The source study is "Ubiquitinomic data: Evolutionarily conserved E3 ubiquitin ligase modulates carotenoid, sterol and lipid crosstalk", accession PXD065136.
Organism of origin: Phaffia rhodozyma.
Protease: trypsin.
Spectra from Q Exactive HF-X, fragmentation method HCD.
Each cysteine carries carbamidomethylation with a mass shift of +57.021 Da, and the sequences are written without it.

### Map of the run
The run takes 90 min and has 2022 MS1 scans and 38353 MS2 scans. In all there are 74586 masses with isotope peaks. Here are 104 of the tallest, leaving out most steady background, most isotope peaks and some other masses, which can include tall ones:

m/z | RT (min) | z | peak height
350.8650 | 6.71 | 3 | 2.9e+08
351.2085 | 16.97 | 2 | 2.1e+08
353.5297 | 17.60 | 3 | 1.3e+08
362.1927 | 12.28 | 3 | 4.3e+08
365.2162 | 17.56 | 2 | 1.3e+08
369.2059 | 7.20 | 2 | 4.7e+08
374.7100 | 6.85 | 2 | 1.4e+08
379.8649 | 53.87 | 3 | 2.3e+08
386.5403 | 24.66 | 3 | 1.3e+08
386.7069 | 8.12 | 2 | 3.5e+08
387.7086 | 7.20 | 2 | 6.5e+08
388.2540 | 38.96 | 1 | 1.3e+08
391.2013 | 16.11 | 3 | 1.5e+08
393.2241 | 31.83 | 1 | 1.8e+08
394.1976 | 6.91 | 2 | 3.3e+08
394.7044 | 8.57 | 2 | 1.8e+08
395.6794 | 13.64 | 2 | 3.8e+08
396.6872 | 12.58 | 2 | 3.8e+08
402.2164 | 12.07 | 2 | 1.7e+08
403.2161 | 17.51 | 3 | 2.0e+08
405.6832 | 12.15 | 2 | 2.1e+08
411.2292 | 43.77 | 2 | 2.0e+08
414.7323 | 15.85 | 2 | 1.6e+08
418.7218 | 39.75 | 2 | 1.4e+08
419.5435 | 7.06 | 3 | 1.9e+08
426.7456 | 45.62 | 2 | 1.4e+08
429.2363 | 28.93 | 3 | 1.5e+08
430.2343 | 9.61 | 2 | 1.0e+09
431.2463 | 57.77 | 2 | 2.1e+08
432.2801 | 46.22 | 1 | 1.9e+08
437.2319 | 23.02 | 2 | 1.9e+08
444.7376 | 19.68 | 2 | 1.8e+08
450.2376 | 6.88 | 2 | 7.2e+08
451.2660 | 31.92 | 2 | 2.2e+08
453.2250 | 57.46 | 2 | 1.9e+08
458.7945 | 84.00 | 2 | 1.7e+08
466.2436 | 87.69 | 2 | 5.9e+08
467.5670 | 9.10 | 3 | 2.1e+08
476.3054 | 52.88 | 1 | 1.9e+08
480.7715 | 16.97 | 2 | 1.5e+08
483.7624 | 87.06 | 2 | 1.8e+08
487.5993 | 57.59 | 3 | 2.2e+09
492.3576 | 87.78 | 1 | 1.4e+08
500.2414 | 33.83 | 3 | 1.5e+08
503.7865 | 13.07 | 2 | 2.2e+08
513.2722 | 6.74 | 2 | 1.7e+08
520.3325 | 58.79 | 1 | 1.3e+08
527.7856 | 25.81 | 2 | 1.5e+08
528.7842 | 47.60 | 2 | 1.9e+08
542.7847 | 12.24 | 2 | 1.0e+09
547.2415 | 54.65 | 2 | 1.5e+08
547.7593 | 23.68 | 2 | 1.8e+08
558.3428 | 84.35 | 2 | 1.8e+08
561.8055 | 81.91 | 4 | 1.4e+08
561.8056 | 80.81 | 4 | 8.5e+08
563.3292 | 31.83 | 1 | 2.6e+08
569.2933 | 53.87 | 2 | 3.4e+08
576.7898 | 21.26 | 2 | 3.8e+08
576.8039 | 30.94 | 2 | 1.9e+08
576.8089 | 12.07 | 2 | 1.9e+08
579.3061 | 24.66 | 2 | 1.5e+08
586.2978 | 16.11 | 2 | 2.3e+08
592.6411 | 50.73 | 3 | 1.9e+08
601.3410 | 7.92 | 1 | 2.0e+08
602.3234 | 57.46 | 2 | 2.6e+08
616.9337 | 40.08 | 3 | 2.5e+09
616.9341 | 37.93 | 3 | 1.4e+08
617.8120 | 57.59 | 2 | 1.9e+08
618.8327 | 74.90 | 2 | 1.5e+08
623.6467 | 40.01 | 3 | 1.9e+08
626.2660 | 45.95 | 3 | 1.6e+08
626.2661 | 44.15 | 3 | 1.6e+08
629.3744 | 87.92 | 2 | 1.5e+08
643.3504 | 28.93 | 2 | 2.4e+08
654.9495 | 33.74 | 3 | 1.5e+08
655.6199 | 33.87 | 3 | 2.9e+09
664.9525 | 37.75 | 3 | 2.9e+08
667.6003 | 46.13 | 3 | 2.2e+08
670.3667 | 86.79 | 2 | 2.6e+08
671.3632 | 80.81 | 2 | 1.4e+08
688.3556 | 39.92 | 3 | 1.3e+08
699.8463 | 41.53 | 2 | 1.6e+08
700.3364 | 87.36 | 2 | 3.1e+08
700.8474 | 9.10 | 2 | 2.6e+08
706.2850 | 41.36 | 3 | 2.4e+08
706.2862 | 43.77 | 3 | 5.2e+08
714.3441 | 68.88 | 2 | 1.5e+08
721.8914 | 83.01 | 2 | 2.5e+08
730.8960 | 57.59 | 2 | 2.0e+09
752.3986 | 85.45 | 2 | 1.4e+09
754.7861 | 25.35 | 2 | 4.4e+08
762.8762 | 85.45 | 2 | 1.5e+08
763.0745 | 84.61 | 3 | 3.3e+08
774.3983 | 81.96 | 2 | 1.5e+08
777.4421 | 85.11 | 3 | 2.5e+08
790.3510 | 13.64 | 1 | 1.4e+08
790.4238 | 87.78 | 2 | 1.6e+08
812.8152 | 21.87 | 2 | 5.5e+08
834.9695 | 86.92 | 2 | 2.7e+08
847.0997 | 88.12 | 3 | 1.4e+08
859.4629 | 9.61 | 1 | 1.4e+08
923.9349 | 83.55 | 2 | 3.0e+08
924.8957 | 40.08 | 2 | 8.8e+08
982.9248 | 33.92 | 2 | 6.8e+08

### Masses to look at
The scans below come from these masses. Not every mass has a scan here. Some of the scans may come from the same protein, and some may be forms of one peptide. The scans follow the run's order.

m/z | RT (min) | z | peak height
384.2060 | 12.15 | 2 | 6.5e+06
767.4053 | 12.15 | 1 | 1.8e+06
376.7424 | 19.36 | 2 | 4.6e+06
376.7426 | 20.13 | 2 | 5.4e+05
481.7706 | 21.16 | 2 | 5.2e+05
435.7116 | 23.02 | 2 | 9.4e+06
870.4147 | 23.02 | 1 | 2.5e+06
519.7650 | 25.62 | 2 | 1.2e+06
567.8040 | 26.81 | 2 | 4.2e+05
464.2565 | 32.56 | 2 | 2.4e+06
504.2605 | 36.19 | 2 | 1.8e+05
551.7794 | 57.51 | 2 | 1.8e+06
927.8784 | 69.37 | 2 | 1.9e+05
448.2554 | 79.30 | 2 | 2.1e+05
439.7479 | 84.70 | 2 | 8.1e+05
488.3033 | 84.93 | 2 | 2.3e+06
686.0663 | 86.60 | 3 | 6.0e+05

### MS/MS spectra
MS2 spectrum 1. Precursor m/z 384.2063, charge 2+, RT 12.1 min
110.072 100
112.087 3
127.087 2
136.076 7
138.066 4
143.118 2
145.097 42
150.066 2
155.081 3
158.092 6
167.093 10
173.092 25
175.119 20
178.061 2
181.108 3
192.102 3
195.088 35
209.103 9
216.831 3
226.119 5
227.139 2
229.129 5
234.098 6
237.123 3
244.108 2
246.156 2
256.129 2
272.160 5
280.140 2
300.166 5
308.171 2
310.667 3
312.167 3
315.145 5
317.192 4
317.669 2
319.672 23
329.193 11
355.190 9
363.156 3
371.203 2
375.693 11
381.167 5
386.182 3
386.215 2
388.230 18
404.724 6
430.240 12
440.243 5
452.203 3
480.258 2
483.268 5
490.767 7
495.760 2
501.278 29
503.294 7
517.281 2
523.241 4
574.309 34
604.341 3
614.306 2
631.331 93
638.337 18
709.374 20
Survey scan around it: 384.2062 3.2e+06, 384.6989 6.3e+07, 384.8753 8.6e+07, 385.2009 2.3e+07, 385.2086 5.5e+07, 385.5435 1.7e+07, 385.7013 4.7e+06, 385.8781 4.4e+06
Peak labels:
175.119	y1
246.156	y2
317.192	y3
503.294	y5
604.341	y6
158.092	y1-NH3
229.129	y2-NH3
300.166	y3-NH3
237.123	a2
375.693	parent-NH3++
112.087	imm(R-NH3)
136.076	imm(Y)
Leading candidate: YTSVAAR
Estimated probability: 90%
From: Mitochondrial atp epsilon chain (A0A0F7SV07, Phaffia rhodozyma)

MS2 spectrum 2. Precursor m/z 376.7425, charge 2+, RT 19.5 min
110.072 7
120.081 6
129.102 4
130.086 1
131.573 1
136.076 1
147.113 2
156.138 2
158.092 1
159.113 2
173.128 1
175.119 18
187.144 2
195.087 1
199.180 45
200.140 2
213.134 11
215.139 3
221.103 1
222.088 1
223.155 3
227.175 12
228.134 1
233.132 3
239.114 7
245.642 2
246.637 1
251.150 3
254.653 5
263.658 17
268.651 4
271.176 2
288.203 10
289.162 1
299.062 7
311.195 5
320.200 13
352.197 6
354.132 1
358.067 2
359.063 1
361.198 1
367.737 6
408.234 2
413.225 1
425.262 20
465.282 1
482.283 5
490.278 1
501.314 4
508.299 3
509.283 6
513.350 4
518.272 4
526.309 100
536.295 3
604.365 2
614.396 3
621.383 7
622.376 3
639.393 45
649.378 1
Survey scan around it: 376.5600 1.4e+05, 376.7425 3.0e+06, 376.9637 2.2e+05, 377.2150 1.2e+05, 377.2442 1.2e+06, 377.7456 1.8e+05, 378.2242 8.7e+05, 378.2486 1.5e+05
Peak labels: no assignments
Leading candidate: no confident match

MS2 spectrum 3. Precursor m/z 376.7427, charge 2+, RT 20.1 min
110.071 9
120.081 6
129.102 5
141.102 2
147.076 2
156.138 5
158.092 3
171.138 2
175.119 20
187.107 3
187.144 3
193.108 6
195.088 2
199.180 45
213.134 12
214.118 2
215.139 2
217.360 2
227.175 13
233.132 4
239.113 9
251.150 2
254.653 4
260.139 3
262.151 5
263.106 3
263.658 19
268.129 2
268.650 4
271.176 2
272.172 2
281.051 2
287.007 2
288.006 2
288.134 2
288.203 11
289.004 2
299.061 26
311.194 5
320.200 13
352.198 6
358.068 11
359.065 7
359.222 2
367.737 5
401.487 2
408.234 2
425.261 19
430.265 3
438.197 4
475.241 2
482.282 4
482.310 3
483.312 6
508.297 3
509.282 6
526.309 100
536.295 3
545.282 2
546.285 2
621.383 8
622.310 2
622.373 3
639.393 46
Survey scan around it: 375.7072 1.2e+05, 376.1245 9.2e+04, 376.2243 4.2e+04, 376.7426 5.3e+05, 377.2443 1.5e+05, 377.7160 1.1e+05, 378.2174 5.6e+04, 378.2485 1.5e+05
Peak labels: no assignments
Leading candidate: not identified

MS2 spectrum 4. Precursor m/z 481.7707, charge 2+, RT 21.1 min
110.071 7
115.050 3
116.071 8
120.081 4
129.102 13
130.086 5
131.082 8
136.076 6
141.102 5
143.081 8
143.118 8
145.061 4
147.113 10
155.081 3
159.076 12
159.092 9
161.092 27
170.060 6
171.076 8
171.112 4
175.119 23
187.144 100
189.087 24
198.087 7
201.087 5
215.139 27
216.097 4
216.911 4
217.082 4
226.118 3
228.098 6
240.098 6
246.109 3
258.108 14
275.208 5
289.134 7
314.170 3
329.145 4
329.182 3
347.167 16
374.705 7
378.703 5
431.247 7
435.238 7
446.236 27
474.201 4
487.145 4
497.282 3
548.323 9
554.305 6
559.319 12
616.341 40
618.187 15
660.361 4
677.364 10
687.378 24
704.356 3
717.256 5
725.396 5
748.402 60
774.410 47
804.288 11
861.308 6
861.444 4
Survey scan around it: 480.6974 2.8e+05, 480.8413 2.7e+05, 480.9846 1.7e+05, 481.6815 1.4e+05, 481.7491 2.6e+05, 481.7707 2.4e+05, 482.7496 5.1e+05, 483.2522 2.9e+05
Peak labels:
147.113	y1
275.208	y2
435.238	y3
548.323	y4
677.364	y5
748.402	y6
374.705	y6++
431.247	y7++
215.139	b2
129.102	y1-H2O
130.086	y1-NH3
187.144	a2
314.170	int. LAE
474.201	int. AELC
Leading candidate: TLAELCKK
Estimated probability: 99%
From: eIF-2-alpha kinase activator GCN1 (A0A0F7SIM3, Phaffia rhodozyma)
Another precursor seems to contribute: TSSAGLVGDR [z=2] - y1 175.119, b2 189.087, y3 347.167, y4 446.236, y5 559.319, y6 616.341, y7 687.378, y8 774.410, y9 861.444

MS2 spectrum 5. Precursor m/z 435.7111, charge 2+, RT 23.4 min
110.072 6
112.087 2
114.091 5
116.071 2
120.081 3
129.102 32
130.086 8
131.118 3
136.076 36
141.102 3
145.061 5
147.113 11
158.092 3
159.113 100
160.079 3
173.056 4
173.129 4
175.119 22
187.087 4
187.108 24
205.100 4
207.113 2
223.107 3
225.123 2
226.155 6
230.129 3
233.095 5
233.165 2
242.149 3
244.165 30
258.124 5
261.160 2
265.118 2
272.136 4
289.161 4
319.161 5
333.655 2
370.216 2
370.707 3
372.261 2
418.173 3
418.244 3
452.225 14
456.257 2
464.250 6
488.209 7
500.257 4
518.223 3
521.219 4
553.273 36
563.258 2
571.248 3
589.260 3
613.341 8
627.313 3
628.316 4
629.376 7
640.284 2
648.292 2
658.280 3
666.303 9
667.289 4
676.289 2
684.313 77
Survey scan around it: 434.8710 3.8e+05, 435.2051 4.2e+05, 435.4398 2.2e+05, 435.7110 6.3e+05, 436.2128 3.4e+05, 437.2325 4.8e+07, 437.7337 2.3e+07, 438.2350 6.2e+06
Peak labels:
175.119	y1
289.161	y2
452.225	y3
553.273	y4
684.313	y5
187.108	b2
158.092	y1-NH3
272.136	y2-NH3
666.303	y5-H2O
667.289	y5-NH3
333.655	y5-H2O++
159.113	a2
205.100	int. MT-CO
233.095	int. MT
265.118	int. TY
112.087	imm(R-NH3)
136.076	imm(Y)
Leading candidate: SVMTYNR
Estimated probability: 99%
From: Mitochondrial atp epsilon chain (A0A0F7SV07, Phaffia rhodozyma)

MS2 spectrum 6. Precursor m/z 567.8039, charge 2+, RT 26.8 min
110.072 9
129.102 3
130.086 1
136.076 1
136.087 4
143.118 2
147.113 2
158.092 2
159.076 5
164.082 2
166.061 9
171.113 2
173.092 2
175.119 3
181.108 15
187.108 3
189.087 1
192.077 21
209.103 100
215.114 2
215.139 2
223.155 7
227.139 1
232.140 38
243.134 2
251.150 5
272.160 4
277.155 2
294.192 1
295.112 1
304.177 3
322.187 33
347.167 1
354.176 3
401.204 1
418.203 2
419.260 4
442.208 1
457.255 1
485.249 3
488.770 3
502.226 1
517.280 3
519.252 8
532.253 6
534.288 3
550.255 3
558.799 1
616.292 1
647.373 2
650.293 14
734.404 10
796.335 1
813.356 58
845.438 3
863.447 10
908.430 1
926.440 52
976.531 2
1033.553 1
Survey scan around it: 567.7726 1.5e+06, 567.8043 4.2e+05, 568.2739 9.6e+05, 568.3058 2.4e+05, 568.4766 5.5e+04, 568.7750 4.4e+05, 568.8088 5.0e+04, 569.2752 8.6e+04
Peak labels:
147.113	y1
419.260	y4
534.288	y5
647.373	y6
734.404	y7
863.447	y8
976.531	y9
488.770	y9++
1033.553	y10
517.280	y10++
159.076	b2
272.160	b3
401.204	b4
129.102	y1-H2O
130.086	y1-NH3
845.438	y8-H2O
558.799	parent-H2O++
Leading candidate: TGLESLDGSKK
Estimated probability: 90%
From: rRNA-processing protein EFG1 (A0A0F7SME9, Phaffia rhodozyma)
Another precursor seems to contribute: AHIYMTADGR [z=2] - y1 175.119, b2 209.103, y2 232.140, b3 322.187, y3 347.167, y4 418.203, b4 485.249, y5 519.252, b5 616.292, y6 650.293, y7 813.356, y8 926.440

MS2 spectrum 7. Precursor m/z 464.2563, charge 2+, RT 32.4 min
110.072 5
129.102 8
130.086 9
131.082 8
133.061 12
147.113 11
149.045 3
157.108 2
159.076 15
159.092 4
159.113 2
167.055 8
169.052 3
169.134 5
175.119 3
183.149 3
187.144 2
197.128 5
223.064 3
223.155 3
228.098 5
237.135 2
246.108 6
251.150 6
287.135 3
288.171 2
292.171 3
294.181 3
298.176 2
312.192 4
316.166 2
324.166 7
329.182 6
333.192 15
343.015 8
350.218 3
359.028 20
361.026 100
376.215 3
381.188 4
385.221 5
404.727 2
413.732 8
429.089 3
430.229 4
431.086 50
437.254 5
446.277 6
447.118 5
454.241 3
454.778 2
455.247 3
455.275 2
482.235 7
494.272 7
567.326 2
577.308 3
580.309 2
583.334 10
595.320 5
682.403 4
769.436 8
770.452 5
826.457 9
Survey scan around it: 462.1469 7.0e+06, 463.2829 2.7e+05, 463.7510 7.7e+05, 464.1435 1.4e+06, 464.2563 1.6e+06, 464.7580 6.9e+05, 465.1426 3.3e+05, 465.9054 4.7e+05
Peak labels:
147.113	y1
333.192	y2
446.277	y3
583.334	y4
292.171	y4++
682.403	y5
769.436	y6
385.221	y6++
826.457	y7
413.732	y7++
159.076	b2
246.108	b3
482.235	b5
595.320	b6
129.102	y1-H2O
130.086	y1-NH3
316.166	y2-NH3
376.215	y6-H2O++
404.727	y7-H2O++
228.098	b3-H2O
577.308	b6-H2O
131.082	a2
454.241	a5
567.326	a6
455.247	parent-H2O++
324.166	int. SVH
350.218	int. VHI
381.188	int. GSVH
437.254	int. SVHI
110.072	imm(H)
159.092	imm(W)
Leading candidate: TGSVHIWK
Estimated probability: 99%
From: eIF-2-alpha kinase activator GCN1 (A0A0F7SIM3, Phaffia rhodozyma)

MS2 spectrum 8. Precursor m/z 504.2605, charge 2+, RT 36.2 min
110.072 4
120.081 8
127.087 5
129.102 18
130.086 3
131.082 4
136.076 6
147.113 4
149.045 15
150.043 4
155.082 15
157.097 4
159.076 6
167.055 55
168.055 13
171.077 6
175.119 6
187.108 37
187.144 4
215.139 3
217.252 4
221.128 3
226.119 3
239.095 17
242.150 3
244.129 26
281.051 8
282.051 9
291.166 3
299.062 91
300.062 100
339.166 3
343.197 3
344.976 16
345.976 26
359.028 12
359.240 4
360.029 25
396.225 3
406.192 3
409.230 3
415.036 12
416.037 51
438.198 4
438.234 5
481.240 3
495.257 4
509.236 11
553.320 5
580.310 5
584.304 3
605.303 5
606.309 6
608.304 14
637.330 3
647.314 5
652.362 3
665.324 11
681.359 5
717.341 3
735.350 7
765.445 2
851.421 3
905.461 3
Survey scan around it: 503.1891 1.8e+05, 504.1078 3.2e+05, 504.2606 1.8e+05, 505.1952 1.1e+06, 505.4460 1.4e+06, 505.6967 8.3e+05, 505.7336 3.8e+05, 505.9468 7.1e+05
Peak labels:
147.113	y1
291.166	y3
406.192	y4
606.309	y6
735.350	y7
905.461	y9
159.076	b2
129.102	y1-H2O
130.086	y1-NH3
717.341	y7-H2O
131.082	a2
Leading candidate: TGLESLDGSK as its M+1 isotope
Estimated probability: 90%
From: rRNA-processing protein EFG1 (A0A0F7SME9, Phaffia rhodozyma)

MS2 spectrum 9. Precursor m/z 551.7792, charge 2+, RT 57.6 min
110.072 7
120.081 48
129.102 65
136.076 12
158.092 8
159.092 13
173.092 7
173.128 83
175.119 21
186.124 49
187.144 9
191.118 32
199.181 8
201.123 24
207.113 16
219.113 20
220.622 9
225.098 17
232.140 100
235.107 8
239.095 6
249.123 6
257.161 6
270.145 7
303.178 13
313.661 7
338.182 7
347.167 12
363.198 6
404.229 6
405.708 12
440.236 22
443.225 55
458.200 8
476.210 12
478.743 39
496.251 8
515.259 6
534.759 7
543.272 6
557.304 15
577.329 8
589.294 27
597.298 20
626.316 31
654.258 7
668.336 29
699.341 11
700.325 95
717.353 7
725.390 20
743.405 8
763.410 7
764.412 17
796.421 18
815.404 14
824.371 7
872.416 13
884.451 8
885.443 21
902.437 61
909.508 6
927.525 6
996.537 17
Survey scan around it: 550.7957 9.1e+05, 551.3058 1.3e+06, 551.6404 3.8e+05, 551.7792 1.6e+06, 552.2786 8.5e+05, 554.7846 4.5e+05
Peak labels:
175.119	y1
338.182	y2
496.251	y4
597.298	y5
668.336	y6
815.404	y7
902.437	y8
201.123	b2
158.092	y1-NH3
270.145	b3-H2O
589.294	b6-H2O
173.128	a2
543.272	parent-NH3++
120.081	imm(F)
136.076	imm(Y)
Leading candidate: SISFATASYR
Estimated probability: 99%
From: eIF-2-alpha kinase activator GCN1 (A0A0F7SIM3, Phaffia rhodozyma)
Another precursor seems to contribute: KAGSNVVSLAVWHGAR [z=3] - b3 257.161, y3 303.178, y4 440.236, b6 557.304, y5 626.316, b8 743.405, y7 796.421, y8 909.508, b10 927.525, y9 996.537

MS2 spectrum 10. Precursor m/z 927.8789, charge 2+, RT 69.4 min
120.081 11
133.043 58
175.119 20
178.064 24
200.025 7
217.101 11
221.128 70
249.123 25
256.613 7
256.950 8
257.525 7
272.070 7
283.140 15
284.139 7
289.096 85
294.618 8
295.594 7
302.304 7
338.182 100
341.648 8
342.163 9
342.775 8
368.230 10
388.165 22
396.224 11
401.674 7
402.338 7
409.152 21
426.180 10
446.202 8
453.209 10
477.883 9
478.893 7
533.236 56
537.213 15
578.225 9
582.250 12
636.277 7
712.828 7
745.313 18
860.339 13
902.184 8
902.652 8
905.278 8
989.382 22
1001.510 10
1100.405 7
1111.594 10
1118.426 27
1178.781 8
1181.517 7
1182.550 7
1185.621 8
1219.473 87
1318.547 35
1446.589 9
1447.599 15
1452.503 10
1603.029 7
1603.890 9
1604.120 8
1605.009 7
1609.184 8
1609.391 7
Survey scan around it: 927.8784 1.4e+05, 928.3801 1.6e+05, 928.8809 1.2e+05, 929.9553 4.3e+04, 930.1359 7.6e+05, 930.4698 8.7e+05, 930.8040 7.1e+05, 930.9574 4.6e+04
Peak labels:
175.119	y1
338.182	y2
453.209	y3
582.250	y4
745.313	y5
860.339	y6
989.382	y7
1118.426	y8
1219.473	y9
1318.547	y10
1446.589	y11
249.123	b2
409.152	b3
537.213	b4
636.277	b5
1100.405	y8-H2O
221.128	a2
289.096	int. CQ
388.165	int. CQV
120.081	imm(F)
133.043	imm(C(cam))
1447.599	y11 13C
Leading candidate: TFCQVTEEDYEDYR
Estimated probability: 99%
From: eIF-2-alpha kinase activator GCN1 (A0A0F7SIM3, Phaffia rhodozyma)

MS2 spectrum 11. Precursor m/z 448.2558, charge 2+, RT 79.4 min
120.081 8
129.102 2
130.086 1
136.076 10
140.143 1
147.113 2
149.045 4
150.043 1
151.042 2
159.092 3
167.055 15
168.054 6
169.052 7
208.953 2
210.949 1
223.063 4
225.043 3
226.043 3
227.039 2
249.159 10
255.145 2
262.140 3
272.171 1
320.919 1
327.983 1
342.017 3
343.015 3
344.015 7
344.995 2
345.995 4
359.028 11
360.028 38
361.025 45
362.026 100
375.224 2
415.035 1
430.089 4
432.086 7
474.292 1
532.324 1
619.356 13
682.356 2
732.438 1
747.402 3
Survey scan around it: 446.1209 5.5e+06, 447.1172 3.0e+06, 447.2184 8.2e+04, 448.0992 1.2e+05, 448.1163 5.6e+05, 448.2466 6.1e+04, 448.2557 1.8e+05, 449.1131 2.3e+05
Peak labels:
272.171	y2
532.324	y4
619.356	y5
732.438	y6
255.145	y2-NH3
249.159	a2
120.081	imm(F)
136.076	imm(Y)
Leading candidate: YISLFPR
Estimated probability: 90%
From: rRNA-processing protein EFG1 (A0A0F7SME9, Phaffia rhodozyma)

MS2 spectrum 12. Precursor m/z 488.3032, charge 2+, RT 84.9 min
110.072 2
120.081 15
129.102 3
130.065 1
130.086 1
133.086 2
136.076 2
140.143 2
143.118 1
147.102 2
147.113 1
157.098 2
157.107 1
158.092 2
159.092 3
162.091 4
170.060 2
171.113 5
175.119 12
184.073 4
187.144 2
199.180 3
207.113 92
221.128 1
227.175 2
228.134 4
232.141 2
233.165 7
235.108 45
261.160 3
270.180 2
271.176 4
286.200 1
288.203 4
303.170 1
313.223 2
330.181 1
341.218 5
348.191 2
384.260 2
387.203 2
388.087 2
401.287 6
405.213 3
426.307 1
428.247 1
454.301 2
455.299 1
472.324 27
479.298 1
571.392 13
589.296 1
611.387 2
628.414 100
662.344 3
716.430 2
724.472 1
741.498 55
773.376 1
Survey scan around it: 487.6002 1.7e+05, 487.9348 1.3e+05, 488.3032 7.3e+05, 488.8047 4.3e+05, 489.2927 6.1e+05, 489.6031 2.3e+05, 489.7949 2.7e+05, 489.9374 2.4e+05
Peak labels:
175.119	y1
288.203	y2
401.287	y3
472.324	y4
571.392	y5
286.200	y5++
628.414	y6
741.498	y7
235.108	b2
348.191	b3
405.213	b4
157.107	y1-H2O
158.092	y1-NH3
271.176	y2-NH3
384.260	y3-NH3
455.299	y4-NH3
611.387	y6-NH3
724.472	y7-NH3
330.181	b3-H2O
387.203	b4-H2O
207.113	a2
479.298	parent-H2O++
129.102	int. GV-CO
143.118	int. IG-CO
157.098	int. GV
171.113	int. IG
199.180	int. IL-CO
227.175	int. IL
228.134	int. GVA
233.165	int. FI-CO
261.160	int. FI
270.180	int. IGV
341.218	int. IGVA
120.081	imm(F)
Leading candidate: SFIGVAILR
Estimated probability: 99%
From: eIF-2-alpha kinase activator GCN1 (A0A0F7SIM3, Phaffia rhodozyma)

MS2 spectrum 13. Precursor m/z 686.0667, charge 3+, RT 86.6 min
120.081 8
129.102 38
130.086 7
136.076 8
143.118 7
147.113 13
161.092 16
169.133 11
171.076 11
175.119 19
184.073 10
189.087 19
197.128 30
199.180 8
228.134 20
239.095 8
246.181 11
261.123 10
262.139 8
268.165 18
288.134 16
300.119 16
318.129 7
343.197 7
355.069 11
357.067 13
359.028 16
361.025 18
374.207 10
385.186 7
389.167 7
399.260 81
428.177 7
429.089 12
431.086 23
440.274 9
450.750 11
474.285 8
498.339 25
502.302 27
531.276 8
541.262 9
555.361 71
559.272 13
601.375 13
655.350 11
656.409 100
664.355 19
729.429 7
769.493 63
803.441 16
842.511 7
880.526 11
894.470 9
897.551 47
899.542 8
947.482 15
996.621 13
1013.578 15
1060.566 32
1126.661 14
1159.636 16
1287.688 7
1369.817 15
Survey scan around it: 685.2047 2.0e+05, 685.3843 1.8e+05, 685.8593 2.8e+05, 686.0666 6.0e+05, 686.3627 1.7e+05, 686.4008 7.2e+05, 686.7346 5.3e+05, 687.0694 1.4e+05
Peak labels:
175.119	y1
498.339	y4
555.361	y5
656.409	y6
769.493	y7
897.551	y8
996.621	y9
1369.817	y12
189.087	b2
318.129	b3
389.167	b4
559.272	b6
947.482	b9
1060.566	b10
1159.636	b11
1287.688	b12
880.526	y8-NH3
440.274	y8-H2O++
171.076	b2-H2O
300.119	b3-H2O
428.177	b5-H2O
541.262	b6-H2O
161.092	a2
531.276	a6
228.134	int. VQ
261.123	int. PY
268.165	int. GPL
343.197	int. QLT
374.207	int. PYI
502.302	int. IKPY
136.076	imm(Y)
Leading candidate: TSEAGIKPYIVQLTGPLIR
Estimated probability: 99%
From: eIF-2-alpha kinase activator GCN1 (A0A0F7SIM3, Phaffia rhodozyma)

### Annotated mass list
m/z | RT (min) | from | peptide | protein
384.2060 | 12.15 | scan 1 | YTSVAAR | Mitochondrial atp epsilon chain (A0A0F7SV07)
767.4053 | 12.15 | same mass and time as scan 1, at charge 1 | YTSVAAR | Mitochondrial atp epsilon chain (A0A0F7SV07)
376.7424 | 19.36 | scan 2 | unknown | -
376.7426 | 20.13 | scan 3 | unknown | -
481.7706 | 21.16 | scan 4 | TLAELCKK | eIF-2-alpha kinase activator GCN1 (A0A0F7SIM3)
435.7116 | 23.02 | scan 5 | SVMTYNR | Mitochondrial atp epsilon chain (A0A0F7SV07)
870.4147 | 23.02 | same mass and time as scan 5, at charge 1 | SVMTYNR | Mitochondrial atp epsilon chain (A0A0F7SV07)
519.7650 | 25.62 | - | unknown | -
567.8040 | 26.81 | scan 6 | TGLESLDGSKK | rRNA-processing protein EFG1 (A0A0F7SME9)
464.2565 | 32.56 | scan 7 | TGSVHIWK | eIF-2-alpha kinase activator GCN1 (A0A0F7SIM3)
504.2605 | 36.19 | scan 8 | TGLESLDGSK as its M+1 isotope | rRNA-processing protein EFG1 (A0A0F7SME9)
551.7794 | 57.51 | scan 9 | SISFATASYR | eIF-2-alpha kinase activator GCN1 (A0A0F7SIM3)
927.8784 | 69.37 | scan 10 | TFCQVTEEDYEDYR | eIF-2-alpha kinase activator GCN1 (A0A0F7SIM3)
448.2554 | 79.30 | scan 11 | YISLFPR | rRNA-processing protein EFG1 (A0A0F7SME9)
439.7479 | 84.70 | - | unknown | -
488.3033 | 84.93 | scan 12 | SFIGVAILR | eIF-2-alpha kinase activator GCN1 (A0A0F7SIM3)
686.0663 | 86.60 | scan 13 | TSEAGIKPYIVQLTGPLIR | eIF-2-alpha kinase activator GCN1 (A0A0F7SIM3)

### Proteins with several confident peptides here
- Scans 1 and 5: 2 peptides of Mitochondrial atp epsilon chain (A0A0F7SV07, Phaffia rhodozyma). These scans cover residues 6-19 of its 70 residues.
- Scans 4, 7, 9, 10, 12 and 13: 6 peptides of eIF-2-alpha kinase activator GCN1 (A0A0F7SIM3, Phaffia rhodozyma). These scans cover residues 798-807, 994-1002, 1945-1952, 1991-1998, 2225-2238 and 2339-2357 of its 2590 residues.
- Scans 6, 8 and 11: 3 peptides of rRNA-processing protein EFG1 (A0A0F7SME9, Phaffia rhodozyma). These scans cover residues 186-192 and 279-289 of its 312 residues.